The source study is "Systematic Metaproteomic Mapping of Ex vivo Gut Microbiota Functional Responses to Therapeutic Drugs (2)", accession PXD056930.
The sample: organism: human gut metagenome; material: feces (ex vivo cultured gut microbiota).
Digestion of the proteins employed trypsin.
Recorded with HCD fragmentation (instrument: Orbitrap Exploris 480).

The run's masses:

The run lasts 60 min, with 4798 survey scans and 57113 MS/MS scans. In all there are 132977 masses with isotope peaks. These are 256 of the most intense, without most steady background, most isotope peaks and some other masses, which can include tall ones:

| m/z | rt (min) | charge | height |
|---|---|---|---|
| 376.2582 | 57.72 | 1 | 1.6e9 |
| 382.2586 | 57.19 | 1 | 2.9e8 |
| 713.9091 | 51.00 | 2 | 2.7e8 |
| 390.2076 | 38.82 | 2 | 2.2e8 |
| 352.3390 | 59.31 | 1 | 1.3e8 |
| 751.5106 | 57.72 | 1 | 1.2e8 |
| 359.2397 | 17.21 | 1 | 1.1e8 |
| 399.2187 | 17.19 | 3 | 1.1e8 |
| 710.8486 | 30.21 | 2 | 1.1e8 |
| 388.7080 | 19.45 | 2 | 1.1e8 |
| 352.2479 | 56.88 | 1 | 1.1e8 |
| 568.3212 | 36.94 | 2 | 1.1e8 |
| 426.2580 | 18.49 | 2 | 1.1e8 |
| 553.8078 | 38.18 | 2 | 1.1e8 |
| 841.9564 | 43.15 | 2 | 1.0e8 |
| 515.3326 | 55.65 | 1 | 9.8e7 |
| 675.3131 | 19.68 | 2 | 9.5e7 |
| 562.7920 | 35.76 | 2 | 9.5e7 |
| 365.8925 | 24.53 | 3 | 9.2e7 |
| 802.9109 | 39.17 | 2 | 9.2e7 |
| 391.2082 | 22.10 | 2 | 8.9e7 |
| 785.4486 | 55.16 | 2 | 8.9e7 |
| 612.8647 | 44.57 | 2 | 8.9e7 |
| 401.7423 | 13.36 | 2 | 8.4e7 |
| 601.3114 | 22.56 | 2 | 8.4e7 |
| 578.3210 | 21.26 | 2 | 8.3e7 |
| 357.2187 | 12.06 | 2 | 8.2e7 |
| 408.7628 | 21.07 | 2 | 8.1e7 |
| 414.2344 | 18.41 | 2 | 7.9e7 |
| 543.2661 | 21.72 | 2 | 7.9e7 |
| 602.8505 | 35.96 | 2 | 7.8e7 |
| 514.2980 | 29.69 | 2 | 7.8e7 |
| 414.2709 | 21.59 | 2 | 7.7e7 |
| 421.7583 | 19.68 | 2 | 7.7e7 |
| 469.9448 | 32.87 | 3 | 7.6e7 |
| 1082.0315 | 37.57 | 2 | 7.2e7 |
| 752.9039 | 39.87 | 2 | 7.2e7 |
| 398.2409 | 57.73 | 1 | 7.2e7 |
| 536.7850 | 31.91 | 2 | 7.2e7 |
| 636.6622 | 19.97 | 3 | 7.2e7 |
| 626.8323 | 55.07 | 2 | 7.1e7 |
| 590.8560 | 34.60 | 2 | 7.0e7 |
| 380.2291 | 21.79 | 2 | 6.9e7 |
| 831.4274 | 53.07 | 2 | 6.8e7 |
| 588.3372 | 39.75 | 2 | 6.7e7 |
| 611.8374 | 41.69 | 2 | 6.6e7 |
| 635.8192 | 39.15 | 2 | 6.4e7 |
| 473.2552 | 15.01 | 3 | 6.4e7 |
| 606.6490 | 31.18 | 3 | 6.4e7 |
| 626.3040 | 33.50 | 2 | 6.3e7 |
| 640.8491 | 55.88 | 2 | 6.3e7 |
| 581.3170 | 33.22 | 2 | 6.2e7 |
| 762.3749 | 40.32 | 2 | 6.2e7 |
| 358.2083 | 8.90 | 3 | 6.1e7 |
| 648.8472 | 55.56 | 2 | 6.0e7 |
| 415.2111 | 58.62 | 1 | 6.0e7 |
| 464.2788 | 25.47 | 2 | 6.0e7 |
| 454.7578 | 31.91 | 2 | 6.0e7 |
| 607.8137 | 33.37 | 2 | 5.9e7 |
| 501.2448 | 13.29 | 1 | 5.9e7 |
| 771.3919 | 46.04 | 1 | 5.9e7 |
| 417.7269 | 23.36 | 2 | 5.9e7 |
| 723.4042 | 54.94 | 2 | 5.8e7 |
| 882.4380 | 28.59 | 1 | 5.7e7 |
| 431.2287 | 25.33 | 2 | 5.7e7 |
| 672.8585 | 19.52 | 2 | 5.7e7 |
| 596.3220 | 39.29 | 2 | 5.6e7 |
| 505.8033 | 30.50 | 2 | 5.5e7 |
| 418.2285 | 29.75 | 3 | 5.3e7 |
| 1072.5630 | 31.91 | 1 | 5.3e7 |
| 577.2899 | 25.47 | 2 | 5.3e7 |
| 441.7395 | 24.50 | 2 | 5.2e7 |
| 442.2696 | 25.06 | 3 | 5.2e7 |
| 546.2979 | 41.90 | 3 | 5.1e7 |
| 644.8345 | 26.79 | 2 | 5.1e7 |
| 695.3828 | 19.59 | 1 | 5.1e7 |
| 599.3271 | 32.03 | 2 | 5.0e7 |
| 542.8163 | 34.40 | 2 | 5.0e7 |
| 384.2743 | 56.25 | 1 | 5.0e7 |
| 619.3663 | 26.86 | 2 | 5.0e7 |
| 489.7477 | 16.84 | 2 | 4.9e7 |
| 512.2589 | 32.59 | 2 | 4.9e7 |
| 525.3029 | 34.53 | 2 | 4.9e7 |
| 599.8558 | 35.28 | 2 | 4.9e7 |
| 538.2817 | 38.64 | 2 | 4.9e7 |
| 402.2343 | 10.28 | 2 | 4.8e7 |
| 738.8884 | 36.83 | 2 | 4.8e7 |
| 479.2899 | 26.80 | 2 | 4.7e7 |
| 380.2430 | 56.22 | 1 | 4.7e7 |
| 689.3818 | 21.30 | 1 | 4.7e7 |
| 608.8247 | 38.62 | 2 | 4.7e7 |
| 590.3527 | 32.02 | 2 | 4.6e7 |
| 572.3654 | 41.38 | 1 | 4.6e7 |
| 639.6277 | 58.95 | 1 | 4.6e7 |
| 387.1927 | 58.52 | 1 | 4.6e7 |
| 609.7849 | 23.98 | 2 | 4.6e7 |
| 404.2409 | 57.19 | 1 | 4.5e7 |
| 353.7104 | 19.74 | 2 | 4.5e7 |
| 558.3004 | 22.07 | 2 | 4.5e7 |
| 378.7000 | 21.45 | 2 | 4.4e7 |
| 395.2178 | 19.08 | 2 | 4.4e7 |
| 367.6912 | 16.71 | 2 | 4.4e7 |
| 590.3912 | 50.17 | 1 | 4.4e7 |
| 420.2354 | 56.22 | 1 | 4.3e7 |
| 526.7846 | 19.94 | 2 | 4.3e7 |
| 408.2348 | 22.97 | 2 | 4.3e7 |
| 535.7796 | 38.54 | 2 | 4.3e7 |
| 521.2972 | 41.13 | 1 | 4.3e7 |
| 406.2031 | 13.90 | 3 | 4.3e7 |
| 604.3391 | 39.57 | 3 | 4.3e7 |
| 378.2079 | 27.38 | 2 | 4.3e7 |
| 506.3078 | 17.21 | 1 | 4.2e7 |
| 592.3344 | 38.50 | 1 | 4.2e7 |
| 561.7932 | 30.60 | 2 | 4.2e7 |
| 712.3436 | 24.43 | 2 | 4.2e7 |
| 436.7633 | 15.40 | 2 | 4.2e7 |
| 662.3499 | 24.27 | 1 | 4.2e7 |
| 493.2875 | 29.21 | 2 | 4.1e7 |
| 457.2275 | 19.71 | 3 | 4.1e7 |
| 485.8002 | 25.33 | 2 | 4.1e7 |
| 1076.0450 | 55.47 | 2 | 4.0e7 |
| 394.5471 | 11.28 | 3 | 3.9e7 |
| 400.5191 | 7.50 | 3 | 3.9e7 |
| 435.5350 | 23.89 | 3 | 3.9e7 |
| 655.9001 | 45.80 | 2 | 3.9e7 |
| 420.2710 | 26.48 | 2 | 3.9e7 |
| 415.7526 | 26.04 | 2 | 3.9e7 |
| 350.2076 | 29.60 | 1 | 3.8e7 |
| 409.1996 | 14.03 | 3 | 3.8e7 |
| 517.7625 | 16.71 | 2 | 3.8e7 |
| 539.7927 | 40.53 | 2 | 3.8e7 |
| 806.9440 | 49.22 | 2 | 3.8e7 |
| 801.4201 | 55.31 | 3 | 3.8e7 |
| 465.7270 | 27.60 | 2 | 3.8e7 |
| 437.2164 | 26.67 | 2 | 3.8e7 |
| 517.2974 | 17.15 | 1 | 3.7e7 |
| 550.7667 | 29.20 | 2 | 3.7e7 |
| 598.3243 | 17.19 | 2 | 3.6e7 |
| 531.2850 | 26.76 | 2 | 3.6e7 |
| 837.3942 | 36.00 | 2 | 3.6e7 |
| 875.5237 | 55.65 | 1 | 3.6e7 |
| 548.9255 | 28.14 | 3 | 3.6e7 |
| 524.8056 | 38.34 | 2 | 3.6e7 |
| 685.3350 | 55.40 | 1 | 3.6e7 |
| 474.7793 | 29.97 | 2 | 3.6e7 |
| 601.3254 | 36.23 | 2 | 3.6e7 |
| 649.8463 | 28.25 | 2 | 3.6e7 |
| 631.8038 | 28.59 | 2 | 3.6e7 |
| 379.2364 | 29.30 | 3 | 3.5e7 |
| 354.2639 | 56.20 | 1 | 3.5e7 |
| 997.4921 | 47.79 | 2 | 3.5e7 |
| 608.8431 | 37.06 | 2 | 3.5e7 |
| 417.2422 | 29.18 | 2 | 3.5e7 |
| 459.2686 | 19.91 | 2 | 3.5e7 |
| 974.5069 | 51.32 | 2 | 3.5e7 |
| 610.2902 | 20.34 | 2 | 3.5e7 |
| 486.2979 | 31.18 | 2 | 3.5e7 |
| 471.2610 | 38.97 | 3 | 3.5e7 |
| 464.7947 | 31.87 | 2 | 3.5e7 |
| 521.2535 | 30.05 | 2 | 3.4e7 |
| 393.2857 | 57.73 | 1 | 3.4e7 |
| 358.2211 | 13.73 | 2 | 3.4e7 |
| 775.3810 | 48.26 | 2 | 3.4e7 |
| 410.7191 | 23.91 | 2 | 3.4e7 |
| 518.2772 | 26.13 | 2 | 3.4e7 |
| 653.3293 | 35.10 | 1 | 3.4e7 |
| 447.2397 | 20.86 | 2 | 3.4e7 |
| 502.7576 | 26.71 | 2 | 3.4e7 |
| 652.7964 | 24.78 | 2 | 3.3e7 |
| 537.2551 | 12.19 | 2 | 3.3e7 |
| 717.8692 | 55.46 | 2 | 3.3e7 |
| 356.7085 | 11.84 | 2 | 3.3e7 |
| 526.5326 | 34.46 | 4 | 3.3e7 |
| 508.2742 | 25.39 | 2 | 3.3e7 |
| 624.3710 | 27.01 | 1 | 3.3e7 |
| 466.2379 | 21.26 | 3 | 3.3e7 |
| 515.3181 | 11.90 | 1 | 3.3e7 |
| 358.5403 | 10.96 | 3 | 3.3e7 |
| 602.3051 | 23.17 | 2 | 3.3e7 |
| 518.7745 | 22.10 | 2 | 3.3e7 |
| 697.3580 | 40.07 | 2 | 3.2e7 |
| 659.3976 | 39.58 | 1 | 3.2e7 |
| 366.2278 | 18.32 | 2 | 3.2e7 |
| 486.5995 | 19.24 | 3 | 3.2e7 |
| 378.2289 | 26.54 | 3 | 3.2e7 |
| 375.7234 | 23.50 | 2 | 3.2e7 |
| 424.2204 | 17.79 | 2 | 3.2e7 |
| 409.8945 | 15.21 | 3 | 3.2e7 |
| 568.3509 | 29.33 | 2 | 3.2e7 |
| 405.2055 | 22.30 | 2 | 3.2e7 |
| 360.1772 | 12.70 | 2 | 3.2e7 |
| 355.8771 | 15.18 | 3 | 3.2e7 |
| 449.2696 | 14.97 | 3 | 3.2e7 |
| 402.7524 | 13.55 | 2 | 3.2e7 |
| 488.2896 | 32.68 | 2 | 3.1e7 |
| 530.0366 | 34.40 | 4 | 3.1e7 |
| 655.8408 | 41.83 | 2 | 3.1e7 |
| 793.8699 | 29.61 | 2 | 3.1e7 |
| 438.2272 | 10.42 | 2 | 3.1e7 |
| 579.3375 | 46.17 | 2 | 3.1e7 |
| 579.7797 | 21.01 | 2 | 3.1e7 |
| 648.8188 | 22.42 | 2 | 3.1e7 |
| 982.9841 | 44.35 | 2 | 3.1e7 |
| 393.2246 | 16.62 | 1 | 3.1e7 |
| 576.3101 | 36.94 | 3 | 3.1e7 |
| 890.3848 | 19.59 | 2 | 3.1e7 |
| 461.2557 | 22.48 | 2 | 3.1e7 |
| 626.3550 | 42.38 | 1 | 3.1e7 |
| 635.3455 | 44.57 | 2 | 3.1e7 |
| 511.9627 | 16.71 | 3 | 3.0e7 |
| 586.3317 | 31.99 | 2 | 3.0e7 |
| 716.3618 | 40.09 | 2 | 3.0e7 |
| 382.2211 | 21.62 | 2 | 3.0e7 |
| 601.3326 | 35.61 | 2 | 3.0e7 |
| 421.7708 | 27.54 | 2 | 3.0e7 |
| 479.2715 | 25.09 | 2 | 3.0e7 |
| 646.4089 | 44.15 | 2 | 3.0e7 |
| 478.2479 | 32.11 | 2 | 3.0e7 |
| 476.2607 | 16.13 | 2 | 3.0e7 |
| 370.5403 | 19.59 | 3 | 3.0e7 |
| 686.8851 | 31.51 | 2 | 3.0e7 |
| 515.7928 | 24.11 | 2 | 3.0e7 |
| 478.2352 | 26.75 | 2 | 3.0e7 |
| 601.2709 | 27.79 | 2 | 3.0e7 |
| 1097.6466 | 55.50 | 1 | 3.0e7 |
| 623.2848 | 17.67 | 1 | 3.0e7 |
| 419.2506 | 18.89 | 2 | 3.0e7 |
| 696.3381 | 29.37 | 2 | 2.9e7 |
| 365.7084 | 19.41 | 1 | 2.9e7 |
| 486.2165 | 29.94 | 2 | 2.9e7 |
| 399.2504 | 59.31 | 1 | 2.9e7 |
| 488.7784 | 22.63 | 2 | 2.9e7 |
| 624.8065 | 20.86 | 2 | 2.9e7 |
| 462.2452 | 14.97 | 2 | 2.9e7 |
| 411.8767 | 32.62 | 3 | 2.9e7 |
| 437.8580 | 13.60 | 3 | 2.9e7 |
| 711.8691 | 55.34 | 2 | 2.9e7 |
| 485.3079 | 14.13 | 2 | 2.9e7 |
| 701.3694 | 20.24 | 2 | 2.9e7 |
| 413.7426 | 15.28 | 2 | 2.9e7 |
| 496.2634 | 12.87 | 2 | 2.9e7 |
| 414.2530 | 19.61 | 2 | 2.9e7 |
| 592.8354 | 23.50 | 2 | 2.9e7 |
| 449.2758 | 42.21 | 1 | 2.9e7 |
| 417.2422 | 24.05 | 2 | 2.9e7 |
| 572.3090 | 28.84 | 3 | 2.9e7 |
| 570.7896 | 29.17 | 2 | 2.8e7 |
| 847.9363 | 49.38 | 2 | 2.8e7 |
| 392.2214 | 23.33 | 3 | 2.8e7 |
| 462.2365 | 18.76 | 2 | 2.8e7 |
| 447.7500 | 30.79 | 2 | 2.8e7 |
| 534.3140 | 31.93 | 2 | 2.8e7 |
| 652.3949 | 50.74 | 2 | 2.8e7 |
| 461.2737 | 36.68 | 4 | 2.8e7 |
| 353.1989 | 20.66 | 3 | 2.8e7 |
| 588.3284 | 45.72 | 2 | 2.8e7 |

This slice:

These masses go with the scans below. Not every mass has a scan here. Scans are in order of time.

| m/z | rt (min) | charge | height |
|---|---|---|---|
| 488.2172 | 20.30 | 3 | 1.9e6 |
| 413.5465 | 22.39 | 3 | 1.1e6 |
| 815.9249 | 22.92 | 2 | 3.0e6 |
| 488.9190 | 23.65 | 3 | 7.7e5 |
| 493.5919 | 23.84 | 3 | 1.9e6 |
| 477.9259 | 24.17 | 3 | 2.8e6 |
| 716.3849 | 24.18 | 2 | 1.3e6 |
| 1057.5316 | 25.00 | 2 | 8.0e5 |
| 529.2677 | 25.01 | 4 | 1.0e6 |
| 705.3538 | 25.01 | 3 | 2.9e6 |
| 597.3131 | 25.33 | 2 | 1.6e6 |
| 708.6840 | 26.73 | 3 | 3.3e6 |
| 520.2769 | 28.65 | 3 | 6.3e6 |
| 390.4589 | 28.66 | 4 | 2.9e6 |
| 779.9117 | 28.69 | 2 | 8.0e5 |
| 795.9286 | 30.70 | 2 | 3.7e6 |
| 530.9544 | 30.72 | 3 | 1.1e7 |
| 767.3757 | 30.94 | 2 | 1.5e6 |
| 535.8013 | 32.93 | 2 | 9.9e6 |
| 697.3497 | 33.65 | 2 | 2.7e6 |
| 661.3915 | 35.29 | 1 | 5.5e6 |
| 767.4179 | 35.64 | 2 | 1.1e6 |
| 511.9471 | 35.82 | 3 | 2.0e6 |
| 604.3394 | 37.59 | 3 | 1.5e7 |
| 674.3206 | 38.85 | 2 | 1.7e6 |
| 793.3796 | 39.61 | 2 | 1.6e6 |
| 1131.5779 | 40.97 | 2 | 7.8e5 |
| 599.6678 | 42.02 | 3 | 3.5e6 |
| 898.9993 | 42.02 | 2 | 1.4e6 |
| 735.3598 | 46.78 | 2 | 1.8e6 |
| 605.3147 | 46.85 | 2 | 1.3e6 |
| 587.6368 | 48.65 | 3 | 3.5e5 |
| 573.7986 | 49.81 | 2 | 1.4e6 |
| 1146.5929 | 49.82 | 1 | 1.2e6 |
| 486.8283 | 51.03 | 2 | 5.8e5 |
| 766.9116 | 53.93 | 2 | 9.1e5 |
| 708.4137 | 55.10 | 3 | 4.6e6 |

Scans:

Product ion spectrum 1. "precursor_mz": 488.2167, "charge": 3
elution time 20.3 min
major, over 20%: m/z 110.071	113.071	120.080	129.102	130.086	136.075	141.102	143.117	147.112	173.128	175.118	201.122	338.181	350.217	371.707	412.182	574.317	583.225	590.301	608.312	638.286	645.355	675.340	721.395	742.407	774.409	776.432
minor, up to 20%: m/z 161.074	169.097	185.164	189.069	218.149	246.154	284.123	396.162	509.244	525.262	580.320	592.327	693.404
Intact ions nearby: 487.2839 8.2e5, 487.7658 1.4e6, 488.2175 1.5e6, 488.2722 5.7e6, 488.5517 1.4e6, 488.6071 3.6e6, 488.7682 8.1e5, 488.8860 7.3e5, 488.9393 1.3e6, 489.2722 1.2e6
Peaks accounted for: 110.071 H immonium; 136.075 Y immonium; 175.118 y1; 338.181 y2; 583.225 b6; 638.286 y5
Leading candidate: AAHGMDIEGQDYR
ID confidence: 75%

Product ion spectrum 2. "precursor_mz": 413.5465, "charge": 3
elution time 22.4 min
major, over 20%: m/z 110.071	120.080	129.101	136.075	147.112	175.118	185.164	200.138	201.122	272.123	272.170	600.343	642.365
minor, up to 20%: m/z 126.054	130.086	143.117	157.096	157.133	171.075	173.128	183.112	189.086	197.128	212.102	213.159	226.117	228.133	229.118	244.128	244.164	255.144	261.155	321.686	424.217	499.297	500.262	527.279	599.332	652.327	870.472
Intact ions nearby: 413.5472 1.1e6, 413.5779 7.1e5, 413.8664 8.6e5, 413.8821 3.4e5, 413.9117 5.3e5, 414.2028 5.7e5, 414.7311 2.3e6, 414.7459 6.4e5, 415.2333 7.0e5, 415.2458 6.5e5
Peaks accounted for: 129.101 y1-18; 130.086 y1-17; 136.075 Y immonium; 147.112 y1; 189.086 a2; 244.128 y2-17; 261.155 y2; 424.217 y3; 652.327 y5
Leading candidate: ESELKDLYNK
ID confidence: 85%

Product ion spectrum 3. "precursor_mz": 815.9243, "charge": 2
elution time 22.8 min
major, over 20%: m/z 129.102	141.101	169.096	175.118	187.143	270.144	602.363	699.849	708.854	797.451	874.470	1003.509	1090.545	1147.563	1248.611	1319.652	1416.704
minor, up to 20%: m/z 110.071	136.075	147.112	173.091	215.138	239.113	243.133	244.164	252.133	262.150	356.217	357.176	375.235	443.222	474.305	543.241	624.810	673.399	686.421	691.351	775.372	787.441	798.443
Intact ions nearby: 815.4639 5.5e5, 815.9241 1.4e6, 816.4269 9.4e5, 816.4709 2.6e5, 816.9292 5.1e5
Peaks accounted for: 141.101 internal PA-28; 169.096 internal PA; 173.091 internal AT; 175.118 y1; 187.143 a2; 215.138 b2; 252.133 internal PAT-18; 262.150 y2; 270.144 internal PAT; 375.235 y3; 474.305 y4; 543.241 internal PATGSE; 602.363 y6; 624.810 y13^2; 673.399 y7; 699.849 y15-18^2; 708.854 y15^2; 787.441 y8; 874.470 y9; 1003.509 y10; 1090.545 y11; 1147.563 y12; 1248.611 y13; 1319.652 y14; 1416.704 y15
Leading candidate: TLPATGSESNAGAVISR
ID confidence: 99%

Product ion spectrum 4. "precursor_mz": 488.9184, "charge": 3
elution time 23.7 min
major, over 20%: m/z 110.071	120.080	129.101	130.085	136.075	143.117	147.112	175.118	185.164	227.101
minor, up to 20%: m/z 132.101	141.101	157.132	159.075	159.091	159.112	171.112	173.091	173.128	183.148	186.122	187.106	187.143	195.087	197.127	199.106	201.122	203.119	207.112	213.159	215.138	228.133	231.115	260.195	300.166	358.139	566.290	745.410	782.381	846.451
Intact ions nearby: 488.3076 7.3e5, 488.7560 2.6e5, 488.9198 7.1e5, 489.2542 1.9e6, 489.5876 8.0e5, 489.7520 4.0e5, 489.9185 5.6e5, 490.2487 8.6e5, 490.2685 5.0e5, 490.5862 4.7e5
Peaks accounted for: 120.080 F immonium; 129.101 y1-18; 130.085 y1-17; 147.112 y1; 159.112 a2; 187.106 b2; 201.122 y2-17; 566.290 y10^2
Leading candidate: VSFTADQIRDNAK
ID confidence: 90%

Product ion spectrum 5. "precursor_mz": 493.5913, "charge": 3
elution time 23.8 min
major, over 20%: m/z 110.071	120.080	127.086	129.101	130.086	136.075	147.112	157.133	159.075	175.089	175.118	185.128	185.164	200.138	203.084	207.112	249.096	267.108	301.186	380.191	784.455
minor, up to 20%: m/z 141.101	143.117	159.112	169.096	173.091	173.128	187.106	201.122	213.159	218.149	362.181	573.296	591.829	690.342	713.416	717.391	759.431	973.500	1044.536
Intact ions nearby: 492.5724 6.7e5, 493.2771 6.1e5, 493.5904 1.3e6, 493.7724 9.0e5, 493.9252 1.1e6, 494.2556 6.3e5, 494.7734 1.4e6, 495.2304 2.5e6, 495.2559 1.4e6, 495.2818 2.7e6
Peaks accounted for: none
Leading candidate: unidentified

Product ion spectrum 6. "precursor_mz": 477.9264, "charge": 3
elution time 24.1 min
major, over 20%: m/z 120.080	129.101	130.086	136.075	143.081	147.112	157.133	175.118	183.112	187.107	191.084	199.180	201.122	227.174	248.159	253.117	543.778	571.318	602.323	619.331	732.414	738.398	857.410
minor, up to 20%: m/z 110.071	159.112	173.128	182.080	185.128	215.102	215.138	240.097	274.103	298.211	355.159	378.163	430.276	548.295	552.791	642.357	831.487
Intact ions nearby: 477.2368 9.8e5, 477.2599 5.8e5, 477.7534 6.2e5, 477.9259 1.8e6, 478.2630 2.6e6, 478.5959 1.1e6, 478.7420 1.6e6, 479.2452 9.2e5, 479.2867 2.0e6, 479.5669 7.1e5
Peaks accounted for: 175.118 y1; 201.122 a2; 274.103 internal DGT; 548.295 y4; 552.791 y10^2; 602.323 y11^2; 619.331 y5; 732.414 y6; 831.487 y7
Leading candidate: EVVDGTVIAMNKR
ID confidence: 99%

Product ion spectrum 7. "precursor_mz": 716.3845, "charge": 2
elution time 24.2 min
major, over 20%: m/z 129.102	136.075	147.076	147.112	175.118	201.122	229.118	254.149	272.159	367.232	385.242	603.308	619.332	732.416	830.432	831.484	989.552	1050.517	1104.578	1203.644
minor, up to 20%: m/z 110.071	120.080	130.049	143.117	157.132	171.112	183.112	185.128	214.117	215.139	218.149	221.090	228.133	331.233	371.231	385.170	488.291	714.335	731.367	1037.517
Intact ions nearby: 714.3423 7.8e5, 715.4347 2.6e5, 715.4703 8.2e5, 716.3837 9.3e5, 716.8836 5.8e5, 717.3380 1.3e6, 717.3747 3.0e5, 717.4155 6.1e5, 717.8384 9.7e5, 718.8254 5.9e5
Same neutral mass as scan 6, at another charge and at about the same time. Shared peaks include scan 6's y1, y5, y6 and y7.
Peaks accounted for: 175.118 y1; 201.122 a2; 229.118 b2; 385.242 internal TVIA; 619.332 y5; 732.416 y6; 831.484 y7; 989.552 y9; 1104.578 y10; 1203.644 y11
Leading candidate: EVVDGTVIAMNKR
ID confidence: 98%
Probable co-eluting peptide: YGYGYVQGADAAAK (2+), giving 147.112 y1; 218.149 y2; 221.090 b2; 603.308 y7; 731.367 y8; 830.432 y9; 1050.517 y11

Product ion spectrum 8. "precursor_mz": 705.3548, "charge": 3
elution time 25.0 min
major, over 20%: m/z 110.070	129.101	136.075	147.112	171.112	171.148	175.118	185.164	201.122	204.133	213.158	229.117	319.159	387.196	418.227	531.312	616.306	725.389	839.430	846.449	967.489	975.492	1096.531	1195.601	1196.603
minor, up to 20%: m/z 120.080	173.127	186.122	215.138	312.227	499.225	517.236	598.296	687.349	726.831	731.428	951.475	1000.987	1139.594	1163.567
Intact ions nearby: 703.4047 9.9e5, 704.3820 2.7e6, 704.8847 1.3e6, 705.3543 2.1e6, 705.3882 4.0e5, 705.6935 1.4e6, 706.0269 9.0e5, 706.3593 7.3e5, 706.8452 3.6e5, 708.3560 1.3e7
Peaks accounted for: 110.070 H immonium; 129.101 y1-18; 147.112 y1; 171.112 b2; 186.122 y2-18; 204.133 y2; 319.159 y3; 418.227 y4; 531.312 y5; 726.831 b14-18^2; 731.428 y7; 846.449 y8; 951.475 b9; 975.492 y9; 1000.987 y19^2; 1163.567 y11
Leading candidate: IGEGKHTVESTEDSIIVDGK
ID confidence: 99%

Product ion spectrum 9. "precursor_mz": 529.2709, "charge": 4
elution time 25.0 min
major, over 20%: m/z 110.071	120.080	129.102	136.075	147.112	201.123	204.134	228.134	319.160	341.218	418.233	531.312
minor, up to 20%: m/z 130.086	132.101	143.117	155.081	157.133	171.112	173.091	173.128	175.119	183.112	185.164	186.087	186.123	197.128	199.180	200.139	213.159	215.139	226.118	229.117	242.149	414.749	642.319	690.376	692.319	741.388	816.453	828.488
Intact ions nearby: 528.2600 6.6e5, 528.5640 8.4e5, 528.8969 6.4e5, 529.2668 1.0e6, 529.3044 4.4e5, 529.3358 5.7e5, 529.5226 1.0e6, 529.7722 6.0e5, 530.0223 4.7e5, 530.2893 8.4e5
The same neutral mass as scan 8, at another charge and at about the same time. Recurring here: that scan's b2, y1, y2, y3 and y5.
Peaks accounted for: 110.071 H immonium; 129.102 y1-18; 130.086 y1-17; 143.117 a2; 147.112 y1; 171.112 b2; 186.123 y2-18; 204.134 y2; 319.160 y3; 531.312 y5; 692.319 b13^2
Leading candidate: IGEGKHTVESTEDSIIVDGK
ID confidence: 90%

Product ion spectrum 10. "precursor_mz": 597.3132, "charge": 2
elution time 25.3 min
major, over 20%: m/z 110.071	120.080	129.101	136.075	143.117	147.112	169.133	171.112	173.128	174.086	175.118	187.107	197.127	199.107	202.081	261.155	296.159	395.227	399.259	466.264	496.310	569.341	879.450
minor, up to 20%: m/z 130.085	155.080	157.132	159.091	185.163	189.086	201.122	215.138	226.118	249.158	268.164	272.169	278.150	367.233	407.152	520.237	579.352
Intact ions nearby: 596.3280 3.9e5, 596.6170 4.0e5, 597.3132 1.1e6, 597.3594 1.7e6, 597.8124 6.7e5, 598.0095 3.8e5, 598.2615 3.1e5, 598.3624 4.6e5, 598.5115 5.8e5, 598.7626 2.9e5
Peaks accounted for: 129.101 y1-18; 130.085 y1-17; 136.075 Y immonium; 147.112 y1; 174.086 a2; 202.081 b2; 261.155 y2; 879.450 y7
Leading candidate: NSINYELVNK
ID confidence: 90%

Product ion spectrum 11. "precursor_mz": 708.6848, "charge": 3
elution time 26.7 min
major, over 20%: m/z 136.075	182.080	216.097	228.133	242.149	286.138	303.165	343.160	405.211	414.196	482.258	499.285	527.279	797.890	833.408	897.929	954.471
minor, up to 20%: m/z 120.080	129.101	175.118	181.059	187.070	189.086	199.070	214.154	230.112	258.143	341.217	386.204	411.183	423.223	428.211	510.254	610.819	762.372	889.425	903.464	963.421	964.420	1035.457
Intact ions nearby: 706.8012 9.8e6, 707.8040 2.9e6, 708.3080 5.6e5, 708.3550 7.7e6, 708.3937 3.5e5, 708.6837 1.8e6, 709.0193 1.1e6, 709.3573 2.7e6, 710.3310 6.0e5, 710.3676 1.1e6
Peaks accounted for: 120.080 F immonium; 175.118 y1; 199.070 b2-17; 216.097 b2; 499.285 internal EKLQ; 610.819 y9^2; 762.372 y12^2; 797.890 y13^2; 833.408 y14^2; 897.929 y15^2; 954.471 y16^2
Leading candidate: SQIEAATSDFDREKLQER via the M+1 peak
ID confidence: 90%

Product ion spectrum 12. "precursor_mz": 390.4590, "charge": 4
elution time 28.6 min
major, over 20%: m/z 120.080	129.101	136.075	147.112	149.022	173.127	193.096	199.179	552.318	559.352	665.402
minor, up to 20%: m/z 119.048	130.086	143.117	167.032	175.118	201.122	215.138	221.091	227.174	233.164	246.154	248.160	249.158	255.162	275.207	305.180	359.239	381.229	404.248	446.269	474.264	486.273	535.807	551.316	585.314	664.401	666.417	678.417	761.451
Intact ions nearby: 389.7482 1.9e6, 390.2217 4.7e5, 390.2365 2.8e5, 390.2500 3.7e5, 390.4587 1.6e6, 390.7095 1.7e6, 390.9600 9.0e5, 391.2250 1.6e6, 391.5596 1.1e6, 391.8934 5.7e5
Peaks accounted for: 120.080 F immonium; 129.101 y1-18; 130.086 y1-17; 136.075 Y immonium; 147.112 y1; 249.158 a2; 275.207 y2; 381.229 y6^2; 664.401 y5; 761.451 y6
Leading candidate: YIDYKDPEFLKK
ID confidence: 90%

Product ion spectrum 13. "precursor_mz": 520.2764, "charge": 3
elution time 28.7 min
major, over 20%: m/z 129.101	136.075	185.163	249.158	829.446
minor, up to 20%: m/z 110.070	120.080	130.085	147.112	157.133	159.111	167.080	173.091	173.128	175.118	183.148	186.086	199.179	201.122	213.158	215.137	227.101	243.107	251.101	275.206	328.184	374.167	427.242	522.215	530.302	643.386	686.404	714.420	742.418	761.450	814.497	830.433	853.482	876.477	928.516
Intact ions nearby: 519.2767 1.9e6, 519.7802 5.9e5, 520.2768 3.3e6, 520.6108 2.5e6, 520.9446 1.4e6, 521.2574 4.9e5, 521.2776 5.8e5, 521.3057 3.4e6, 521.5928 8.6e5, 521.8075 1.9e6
The same neutral mass as scan 12, at another charge and at about the same time. Recurring here: scan 12's y1, y2 and y6.
Peaks accounted for: 120.080 F immonium; 129.101 y1-18; 130.085 y1-17; 136.075 Y immonium; 147.112 y1; 249.158 a2; 275.206 y2; 374.167 b3-18; 761.450 y6; 876.477 y7
Leading candidate: YIDYKDPEFLKK
ID confidence: 90%

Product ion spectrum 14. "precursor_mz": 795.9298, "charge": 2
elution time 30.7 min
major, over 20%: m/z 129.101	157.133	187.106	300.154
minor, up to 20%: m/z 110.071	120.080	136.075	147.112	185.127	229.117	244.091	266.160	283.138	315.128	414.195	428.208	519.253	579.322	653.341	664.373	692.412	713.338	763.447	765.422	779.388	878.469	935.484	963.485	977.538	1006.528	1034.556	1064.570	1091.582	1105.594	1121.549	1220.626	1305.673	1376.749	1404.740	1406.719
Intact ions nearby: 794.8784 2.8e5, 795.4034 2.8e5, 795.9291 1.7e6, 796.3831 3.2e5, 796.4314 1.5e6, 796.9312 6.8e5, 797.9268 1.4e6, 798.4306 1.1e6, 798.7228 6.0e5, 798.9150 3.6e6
Peaks accounted for: 110.071 H immonium; 157.133 a2; 185.127 b2; 187.106 y2; 229.117 internal ID; 244.091 internal DAG; 266.160 internal HK; 300.154 b3; 428.208 b5; 653.341 b13^2; 713.338 b8; 765.422 y7; 935.484 a10; 963.485 b10; 1064.570 y10; 1091.582 b11; 1305.673 b13; 1376.749 a14; 1404.740 b14; 1406.719 y14
Leading candidate: AIDAGVDAIHKVDVPA
ID confidence: 99%

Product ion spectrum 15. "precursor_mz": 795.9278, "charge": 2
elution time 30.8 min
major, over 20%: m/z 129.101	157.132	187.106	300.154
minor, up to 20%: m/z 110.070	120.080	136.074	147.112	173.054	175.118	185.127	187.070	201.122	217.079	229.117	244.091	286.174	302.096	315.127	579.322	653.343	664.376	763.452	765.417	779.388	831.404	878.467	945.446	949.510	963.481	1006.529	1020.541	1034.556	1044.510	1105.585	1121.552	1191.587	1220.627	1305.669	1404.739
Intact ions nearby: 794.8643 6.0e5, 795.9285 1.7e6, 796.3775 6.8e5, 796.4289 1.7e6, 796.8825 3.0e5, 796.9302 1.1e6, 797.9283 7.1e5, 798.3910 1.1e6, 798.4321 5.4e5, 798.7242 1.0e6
Same precursor as scan 14 and at about the same time. The peaks in common include that scan's b2, b3, b10, b13, b13^2, b14, y2 and y7.
Peaks accounted for: 110.070 H immonium; 157.132 a2; 185.127 b2; 187.070 internal DA; 187.106 y2; 201.122 internal ID-28; 229.117 internal ID; 244.091 internal DAG; 286.174 y3; 300.154 b3; 653.343 b13^2; 765.417 y7; 963.481 b10; 1305.669 b13; 1404.739 b14
Leading candidate: AIDAGVDAIHKVDVPA
ID confidence: 90%

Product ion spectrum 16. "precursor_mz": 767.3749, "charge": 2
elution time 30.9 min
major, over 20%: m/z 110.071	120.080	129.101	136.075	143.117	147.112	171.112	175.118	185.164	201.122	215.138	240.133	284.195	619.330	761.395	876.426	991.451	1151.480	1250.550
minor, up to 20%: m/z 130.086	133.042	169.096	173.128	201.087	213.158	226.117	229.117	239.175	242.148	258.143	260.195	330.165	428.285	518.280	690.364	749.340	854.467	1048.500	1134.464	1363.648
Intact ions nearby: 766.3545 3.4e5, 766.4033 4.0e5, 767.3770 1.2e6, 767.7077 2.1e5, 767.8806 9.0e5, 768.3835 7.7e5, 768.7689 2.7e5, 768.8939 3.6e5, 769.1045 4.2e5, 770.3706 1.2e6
Peaks accounted for: 129.101 y1-18; 130.086 y1-17; 133.042 C(cam) immonium; 143.117 a2; 147.112 y1; 171.112 b2; 185.164 internal IV-28; 213.158 internal IV; 260.195 y2; 284.195 b3; 518.280 y4; 619.330 y5; 690.364 y6; 761.395 y7; 876.426 y8; 991.451 y9; 1134.464 y10-17; 1151.480 y10; 1250.550 y11
Leading candidate: GIIVC[+57.0215]DDAATEELK
ID confidence: 99%

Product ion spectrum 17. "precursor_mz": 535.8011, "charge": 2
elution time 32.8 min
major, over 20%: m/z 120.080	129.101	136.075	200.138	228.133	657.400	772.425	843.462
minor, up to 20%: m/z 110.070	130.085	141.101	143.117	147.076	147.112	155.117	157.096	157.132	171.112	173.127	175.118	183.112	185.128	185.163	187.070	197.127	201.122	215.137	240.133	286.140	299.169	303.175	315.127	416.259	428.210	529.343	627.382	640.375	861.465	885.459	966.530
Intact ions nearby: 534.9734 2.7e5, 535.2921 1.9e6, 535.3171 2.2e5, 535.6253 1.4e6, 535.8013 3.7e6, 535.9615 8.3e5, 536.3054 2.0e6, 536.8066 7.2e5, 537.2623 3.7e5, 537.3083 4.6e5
Peaks accounted for: 157.132 internal IA-28; 175.118 y1; 185.128 internal IA; 187.070 internal AD; 200.138 a2; 228.133 b2; 299.169 b3; 303.175 y3; 315.127 internal ADQ; 416.259 y4; 428.210 internal IADQ; 529.343 y5; 640.375 y6-17; 657.400 y6; 772.425 y7; 843.462 y8
Leading candidate: NIADQIIAGR
ID confidence: 99%

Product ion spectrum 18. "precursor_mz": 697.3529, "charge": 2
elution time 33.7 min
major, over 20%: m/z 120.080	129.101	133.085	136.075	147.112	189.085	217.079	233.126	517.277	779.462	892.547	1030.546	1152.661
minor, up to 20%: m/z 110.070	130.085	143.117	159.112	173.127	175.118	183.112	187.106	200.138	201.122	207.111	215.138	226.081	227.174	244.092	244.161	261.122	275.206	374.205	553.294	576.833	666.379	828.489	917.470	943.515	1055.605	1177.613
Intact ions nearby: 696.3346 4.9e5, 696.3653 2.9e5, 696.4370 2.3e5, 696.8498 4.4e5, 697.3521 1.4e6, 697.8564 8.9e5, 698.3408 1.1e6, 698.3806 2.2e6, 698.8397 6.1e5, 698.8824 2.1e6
Peaks accounted for: 120.080 F immonium; 129.101 y1-18; 130.085 y1-17; 147.112 y1; 189.085 a2; 217.079 b2; 828.489 y8; 943.515 y9; 1030.546 y10; 1177.613 y11
Leading candidate: SEFSDGQALQALK
ID confidence: 90%

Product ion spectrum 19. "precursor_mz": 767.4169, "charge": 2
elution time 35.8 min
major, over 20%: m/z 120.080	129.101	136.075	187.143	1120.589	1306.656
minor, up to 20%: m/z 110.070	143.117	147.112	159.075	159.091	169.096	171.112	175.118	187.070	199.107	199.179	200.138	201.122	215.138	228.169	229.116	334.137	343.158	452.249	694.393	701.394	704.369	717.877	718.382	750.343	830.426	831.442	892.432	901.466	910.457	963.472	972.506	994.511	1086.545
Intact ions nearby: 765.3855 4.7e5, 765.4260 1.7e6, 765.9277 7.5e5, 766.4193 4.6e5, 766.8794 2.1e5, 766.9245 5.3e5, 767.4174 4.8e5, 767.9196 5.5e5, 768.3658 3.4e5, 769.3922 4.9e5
Peaks accounted for: 120.080 F immonium; 175.118 y1; 228.169 b2; 717.877 y13^2; 718.382 y13^2+i; 910.457 y8; 1120.589 y10; 1306.656 y12
Leading candidate: VKGEPLTDFIGTTR
ID confidence: 90%

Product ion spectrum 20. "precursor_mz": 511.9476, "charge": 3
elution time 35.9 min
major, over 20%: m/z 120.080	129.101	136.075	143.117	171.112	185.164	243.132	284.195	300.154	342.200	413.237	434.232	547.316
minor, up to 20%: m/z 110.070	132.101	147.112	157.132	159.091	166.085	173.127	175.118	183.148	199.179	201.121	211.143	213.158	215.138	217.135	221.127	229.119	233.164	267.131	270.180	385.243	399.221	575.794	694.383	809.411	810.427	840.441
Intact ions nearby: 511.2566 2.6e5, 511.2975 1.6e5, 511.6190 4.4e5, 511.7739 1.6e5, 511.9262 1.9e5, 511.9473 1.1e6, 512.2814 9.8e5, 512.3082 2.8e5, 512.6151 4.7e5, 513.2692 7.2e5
Peaks accounted for: 120.080 F immonium; 175.118 y1; 211.143 b2-17; 434.232 y4; 547.316 y5; 694.383 y6; 809.411 y7; 840.441 b8
Leading candidate: VKGEPLTDFIGTTR
ID confidence: 90%

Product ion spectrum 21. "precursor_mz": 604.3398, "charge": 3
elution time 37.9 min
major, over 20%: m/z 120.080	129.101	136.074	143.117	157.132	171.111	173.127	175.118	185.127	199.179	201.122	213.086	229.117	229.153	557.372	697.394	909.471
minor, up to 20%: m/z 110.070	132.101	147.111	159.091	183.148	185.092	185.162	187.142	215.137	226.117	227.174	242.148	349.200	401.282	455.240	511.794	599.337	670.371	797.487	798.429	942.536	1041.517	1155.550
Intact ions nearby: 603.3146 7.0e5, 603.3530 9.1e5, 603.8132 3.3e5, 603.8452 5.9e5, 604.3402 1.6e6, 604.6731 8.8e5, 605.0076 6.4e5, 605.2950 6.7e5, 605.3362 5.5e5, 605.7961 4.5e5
Peaks accounted for: none
Leading candidate: unassigned

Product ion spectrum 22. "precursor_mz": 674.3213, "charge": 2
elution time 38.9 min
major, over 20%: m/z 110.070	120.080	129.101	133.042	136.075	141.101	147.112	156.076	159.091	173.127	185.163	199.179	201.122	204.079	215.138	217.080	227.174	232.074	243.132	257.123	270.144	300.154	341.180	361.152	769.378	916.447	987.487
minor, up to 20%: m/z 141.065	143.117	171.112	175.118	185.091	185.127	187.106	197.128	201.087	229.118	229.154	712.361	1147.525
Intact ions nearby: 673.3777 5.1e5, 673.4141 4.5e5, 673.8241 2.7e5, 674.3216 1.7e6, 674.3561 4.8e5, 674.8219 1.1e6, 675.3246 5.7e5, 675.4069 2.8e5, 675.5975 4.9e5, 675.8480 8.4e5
Peaks accounted for: 110.070 H immonium; 120.080 F immonium; 133.042 C(cam) immonium; 143.117 internal GL-28; 156.076 y1; 171.112 internal GL; 173.127 a2; 201.122 b2; 204.079 internal C[+57.0215]A-28; 229.118 internal LD; 232.074 internal C[+57.0215]A; 257.123 y2; 300.154 internal LDA; 361.152 b3; 712.361 y7; 769.378 y8; 916.447 y9; 987.487 y10
Leading candidate: SLC[+57.0215]AFGGLDAVTH
ID confidence: 99%

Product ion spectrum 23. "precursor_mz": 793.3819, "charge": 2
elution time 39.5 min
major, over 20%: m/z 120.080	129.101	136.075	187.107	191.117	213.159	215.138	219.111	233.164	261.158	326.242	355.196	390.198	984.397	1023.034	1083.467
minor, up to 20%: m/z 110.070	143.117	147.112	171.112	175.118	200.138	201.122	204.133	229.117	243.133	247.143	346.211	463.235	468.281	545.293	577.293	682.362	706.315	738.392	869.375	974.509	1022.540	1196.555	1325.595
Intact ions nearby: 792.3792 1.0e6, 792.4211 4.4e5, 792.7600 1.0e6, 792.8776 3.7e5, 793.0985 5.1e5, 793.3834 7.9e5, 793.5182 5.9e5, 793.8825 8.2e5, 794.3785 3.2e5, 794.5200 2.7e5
Peaks accounted for: 120.080 F immonium; 129.101 y1-18; 136.075 Y immonium; 147.112 y1; 200.138 y2-18; 201.122 y2-17; 213.159 internal LV; 215.138 internal IE-28; 233.164 a2; 243.133 internal IE; 261.158 b2; 390.198 b3; 463.235 y4; 706.315 y6; 869.375 y7; 984.397 y8; 1083.467 y9; 1196.555 y10; 1325.595 y11
Leading candidate: FIELVDYNENMAK
ID confidence: 99%

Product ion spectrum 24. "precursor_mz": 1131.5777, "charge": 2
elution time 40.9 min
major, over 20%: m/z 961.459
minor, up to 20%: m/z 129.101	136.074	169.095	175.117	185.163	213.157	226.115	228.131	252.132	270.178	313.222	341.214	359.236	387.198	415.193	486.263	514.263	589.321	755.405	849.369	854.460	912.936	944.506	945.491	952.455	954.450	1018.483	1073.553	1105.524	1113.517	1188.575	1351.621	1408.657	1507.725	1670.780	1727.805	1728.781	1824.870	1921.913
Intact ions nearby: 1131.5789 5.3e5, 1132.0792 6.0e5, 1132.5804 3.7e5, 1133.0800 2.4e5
Peaks accounted for: 136.074 Y immonium; 169.095 internal AP; 175.117 y1; 185.163 a2; 213.157 b2; 226.115 internal GAP; 228.131 internal VGA; 252.132 internal PPG; 270.178 b3; 313.222 a4; 341.214 b4; 359.236 y3; 415.193 internal PPGY; 514.263 internal PPGYV; 589.321 y5; 755.405 b8; 912.936 y17^2; 944.506 y9; 952.455 y18-18^2; 961.459 y18^2; 1073.553 y10; 1188.575 y11; 1408.657 y13; 1507.725 y14; 1670.780 y15; 1727.805 y16; 1824.870 y17; 1921.913 y18
Leading candidate: LVGAPPGYVGYDEGGQLTEAIR
ID confidence: 99%

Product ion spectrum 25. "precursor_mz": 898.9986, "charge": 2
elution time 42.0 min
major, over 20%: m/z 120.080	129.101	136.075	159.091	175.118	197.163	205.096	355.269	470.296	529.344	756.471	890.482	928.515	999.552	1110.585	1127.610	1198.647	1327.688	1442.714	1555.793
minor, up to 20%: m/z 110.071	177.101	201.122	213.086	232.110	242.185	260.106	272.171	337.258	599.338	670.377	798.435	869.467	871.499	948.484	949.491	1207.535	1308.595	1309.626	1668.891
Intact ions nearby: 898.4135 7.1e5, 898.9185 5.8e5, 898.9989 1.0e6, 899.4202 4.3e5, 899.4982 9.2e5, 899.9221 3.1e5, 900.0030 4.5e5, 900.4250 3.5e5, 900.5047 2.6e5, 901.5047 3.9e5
Peaks accounted for: 175.118 y1; 242.185 b2; 337.258 b3-18; 355.269 b3; 470.296 b4; 529.344 y5; 599.338 b5; 670.377 b6; 756.471 y7; 798.435 b7; 869.467 b8; 871.499 y8; 890.482 p-17^2; 928.515 y9; 999.552 y10; 1110.585 y11-17; 1127.610 y11; 1198.647 y12; 1327.688 y13; 1442.714 y14; 1555.793 y15; 1668.891 y16
Leading candidate: KLLDEAQAGDNIGALLR
ID confidence: 99%

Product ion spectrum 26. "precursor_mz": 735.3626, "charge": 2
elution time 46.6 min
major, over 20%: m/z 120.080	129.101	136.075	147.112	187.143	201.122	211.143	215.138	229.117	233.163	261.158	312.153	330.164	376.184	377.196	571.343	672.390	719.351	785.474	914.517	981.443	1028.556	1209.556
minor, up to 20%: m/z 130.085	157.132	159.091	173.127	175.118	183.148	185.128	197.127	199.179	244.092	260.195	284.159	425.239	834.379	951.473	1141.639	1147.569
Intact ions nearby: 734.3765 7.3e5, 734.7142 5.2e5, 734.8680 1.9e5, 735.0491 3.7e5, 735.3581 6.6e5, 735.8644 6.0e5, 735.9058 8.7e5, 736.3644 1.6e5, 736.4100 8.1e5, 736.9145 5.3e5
Peaks accounted for: 120.080 F immonium; 129.101 y1-18; 130.085 y1-17; 147.112 y1; 233.163 a2; 244.092 internal GEG; 261.158 b2; 312.153 internal VTE-18; 330.164 internal VTE; 376.184 b3; 377.196 y3; 719.351 y7; 834.379 y8; 981.443 y9; 1209.556 y11
Leading candidate: IFDIFDGEGVTEK
ID confidence: 99%

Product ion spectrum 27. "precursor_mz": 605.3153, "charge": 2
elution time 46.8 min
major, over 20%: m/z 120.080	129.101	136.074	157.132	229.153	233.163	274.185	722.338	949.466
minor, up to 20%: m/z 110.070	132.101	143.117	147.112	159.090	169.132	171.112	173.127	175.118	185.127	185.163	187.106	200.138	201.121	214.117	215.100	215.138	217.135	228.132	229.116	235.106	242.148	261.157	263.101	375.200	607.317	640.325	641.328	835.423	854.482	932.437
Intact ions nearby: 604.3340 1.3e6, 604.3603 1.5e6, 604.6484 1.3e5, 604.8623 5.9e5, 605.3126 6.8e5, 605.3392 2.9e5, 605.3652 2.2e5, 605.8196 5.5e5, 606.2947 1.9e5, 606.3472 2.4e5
Peaks accounted for: 120.080 F immonium; 175.118 y1; 187.106 internal DV-28; 200.138 internal IN-28; 201.121 internal LD-28; 215.100 internal DV; 228.132 internal IN; 229.116 internal LD; 233.163 a2; 235.106 internal DF-28; 261.157 b2; 263.101 internal DF; 274.185 y2; 375.200 b3; 607.317 y5; 722.338 y6; 835.423 y7; 932.437 y8-17; 949.466 y8
Leading candidate: FINLDFADVR
ID confidence: 99%

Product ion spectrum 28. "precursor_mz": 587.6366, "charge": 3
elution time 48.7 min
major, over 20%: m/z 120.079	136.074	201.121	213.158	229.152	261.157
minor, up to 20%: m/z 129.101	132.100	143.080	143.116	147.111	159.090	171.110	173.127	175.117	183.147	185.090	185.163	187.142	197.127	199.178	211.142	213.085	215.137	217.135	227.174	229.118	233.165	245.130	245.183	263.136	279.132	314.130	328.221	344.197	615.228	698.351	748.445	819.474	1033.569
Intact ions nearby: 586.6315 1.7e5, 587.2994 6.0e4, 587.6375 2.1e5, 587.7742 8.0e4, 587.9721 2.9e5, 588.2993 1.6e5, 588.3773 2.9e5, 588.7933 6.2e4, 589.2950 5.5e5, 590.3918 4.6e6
Peaks accounted for: 120.079 F immonium; 159.090 W immonium; 175.117 y1; 201.121 a2; 229.118 b2; 314.130 internal PDT; 748.445 y6; 819.474 y7; 1033.569 y9
Leading candidate: DLPDTWDVAGFIQKR
ID confidence: 90%

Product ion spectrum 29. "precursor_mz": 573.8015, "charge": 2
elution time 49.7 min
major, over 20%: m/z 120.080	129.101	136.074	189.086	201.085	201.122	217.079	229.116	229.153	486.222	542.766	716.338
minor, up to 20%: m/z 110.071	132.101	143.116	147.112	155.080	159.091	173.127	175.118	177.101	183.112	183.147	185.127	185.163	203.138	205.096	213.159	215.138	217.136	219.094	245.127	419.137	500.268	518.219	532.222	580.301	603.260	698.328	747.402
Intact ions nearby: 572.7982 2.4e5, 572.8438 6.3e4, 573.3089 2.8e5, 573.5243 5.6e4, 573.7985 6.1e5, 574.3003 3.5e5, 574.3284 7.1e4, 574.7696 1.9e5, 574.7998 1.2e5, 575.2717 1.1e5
Peaks accounted for: 189.086 a2; 201.085 y2-18; 217.079 b2; 219.094 y2; 419.137 b4; 532.222 b5; 698.328 b7-18; 716.338 b7
Leading candidate: SESDILAIVEA
ID confidence: 99%

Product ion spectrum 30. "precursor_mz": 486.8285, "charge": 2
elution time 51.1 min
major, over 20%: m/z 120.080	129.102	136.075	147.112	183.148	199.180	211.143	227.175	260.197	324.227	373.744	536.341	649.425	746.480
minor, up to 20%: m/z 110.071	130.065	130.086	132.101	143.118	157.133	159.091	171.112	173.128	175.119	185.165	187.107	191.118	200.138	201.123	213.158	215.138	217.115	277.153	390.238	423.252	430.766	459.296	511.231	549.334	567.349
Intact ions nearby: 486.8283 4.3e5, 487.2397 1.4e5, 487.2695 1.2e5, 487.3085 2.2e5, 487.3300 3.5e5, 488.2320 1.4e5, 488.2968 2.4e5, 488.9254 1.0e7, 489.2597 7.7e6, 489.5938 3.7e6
Peaks accounted for: 129.102 y1-18; 130.086 y1-17; 136.075 Y immonium; 147.112 y1; 183.148 internal LP-28; 199.180 a2; 211.143 internal LP; 227.175 b2; 260.197 y2; 277.153 internal LY; 324.227 b3; 373.744 y6^2; 390.238 internal LLY; 423.252 y3; 536.341 y4; 649.425 y5; 746.480 y6
Leading candidate: ILPLLYLK
ID confidence: 99%

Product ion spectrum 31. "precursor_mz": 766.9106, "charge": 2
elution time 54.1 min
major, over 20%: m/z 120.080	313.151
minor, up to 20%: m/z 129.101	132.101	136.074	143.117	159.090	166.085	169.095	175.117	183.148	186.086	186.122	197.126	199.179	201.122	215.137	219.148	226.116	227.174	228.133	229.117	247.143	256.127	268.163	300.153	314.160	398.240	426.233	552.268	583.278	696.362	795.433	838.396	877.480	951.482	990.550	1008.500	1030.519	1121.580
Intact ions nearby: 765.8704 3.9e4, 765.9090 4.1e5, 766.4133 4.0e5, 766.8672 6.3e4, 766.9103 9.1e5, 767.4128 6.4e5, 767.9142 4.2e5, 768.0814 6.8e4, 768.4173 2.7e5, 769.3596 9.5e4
Peaks accounted for: 120.080 F immonium; 143.117 a2; 166.085 y1; 169.095 internal PA; 186.086 internal GQ; 219.148 internal VF-28; 226.116 internal PGA; 247.143 internal VF; 256.127 internal PAS; 268.163 b3; 313.151 y2; 426.233 b5; 1008.500 b12; 1121.580 b13
Leading candidate: GLPASPGAATGQIVFF
ID confidence: 90%

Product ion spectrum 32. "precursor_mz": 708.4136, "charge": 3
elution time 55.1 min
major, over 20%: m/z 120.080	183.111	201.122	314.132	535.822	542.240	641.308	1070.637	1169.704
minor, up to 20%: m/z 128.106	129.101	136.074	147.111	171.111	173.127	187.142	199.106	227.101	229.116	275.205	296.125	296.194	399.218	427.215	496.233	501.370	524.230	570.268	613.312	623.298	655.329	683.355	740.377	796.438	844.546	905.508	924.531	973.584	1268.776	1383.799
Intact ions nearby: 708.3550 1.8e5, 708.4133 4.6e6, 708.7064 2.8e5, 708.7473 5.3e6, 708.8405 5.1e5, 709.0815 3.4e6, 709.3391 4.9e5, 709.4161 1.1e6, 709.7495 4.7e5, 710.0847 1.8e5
Peaks accounted for: 129.101 y1-18; 147.111 y1; 171.111 internal PT-28; 173.127 a2; 183.111 b2-18; 199.106 internal PT; 201.122 b2; 227.101 internal PE; 229.116 internal DL; 275.205 y2; 296.194 b3-18; 314.132 internal PTD; 427.215 internal IPTD; 501.370 y4; 535.822 y9^2; 542.240 internal PTDLD; 570.268 internal PETLE; 641.308 internal PTDLDV; 683.355 internal PETLEI; 844.546 y7; 905.508 y16^2; 973.584 y8; 1070.637 y9; 1169.704 y10; 1268.776 y11; 1383.799 y12
Leading candidate: VTIPTDLDVVPETLEILKK
ID confidence: 99%

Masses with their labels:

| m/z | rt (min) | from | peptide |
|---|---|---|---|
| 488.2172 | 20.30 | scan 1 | AAHGMDIEGQDYR (uncertain) |
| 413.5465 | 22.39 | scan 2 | ESELKDLYNK |
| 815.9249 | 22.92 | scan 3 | TLPATGSESNAGAVISR |
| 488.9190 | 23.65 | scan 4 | VSFTADQIRDNAK |
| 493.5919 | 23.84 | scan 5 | unassigned |
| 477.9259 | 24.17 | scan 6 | EVVDGTVIAMNKR |
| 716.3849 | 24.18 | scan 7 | EVVDGTVIAMNKR |
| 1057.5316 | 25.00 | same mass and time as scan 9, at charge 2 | IGEGKHTVESTEDSIIVDGK |
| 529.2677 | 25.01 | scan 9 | IGEGKHTVESTEDSIIVDGK |
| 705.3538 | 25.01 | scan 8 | IGEGKHTVESTEDSIIVDGK |
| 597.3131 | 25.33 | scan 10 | NSINYELVNK |
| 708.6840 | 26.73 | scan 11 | SQIEAATSDFDREKLQER via the M+1 peak |
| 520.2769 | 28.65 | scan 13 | YIDYKDPEFLKK |
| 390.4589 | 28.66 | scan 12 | YIDYKDPEFLKK |
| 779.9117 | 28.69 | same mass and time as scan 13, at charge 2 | YIDYKDPEFLKK |
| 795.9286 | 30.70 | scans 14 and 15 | AIDAGVDAIHKVDVPA |
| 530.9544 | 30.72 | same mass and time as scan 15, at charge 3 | AIDAGVDAIHKVDVPA |
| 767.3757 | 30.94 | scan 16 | GIIVC[+57.0215]DDAATEELK |
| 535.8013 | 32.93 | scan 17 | NIADQIIAGR |
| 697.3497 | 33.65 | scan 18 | SEFSDGQALQALK |
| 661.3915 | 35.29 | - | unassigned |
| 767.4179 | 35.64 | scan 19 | VKGEPLTDFIGTTR |
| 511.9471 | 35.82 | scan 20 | VKGEPLTDFIGTTR |
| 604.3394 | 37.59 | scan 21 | unassigned |
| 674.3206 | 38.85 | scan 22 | SLC[+57.0215]AFGGLDAVTH |
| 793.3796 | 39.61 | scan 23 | FIELVDYNENMAK |
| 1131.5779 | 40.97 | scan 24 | LVGAPPGYVGYDEGGQLTEAIR |
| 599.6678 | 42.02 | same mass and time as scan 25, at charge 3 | KLLDEAQAGDNIGALLR |
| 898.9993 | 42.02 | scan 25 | KLLDEAQAGDNIGALLR |
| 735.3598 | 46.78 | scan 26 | IFDIFDGEGVTEK |
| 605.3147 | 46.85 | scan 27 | FINLDFADVR |
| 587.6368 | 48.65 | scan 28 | DLPDTWDVAGFIQKR |
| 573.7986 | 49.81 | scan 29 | SESDILAIVEA |
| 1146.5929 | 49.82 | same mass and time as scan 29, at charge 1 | SESDILAIVEA |
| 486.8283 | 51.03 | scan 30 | ILPLLYLK |
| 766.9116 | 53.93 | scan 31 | GLPASPGAATGQIVFF |
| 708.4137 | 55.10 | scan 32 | VTIPTDLDVVPETLEILKK |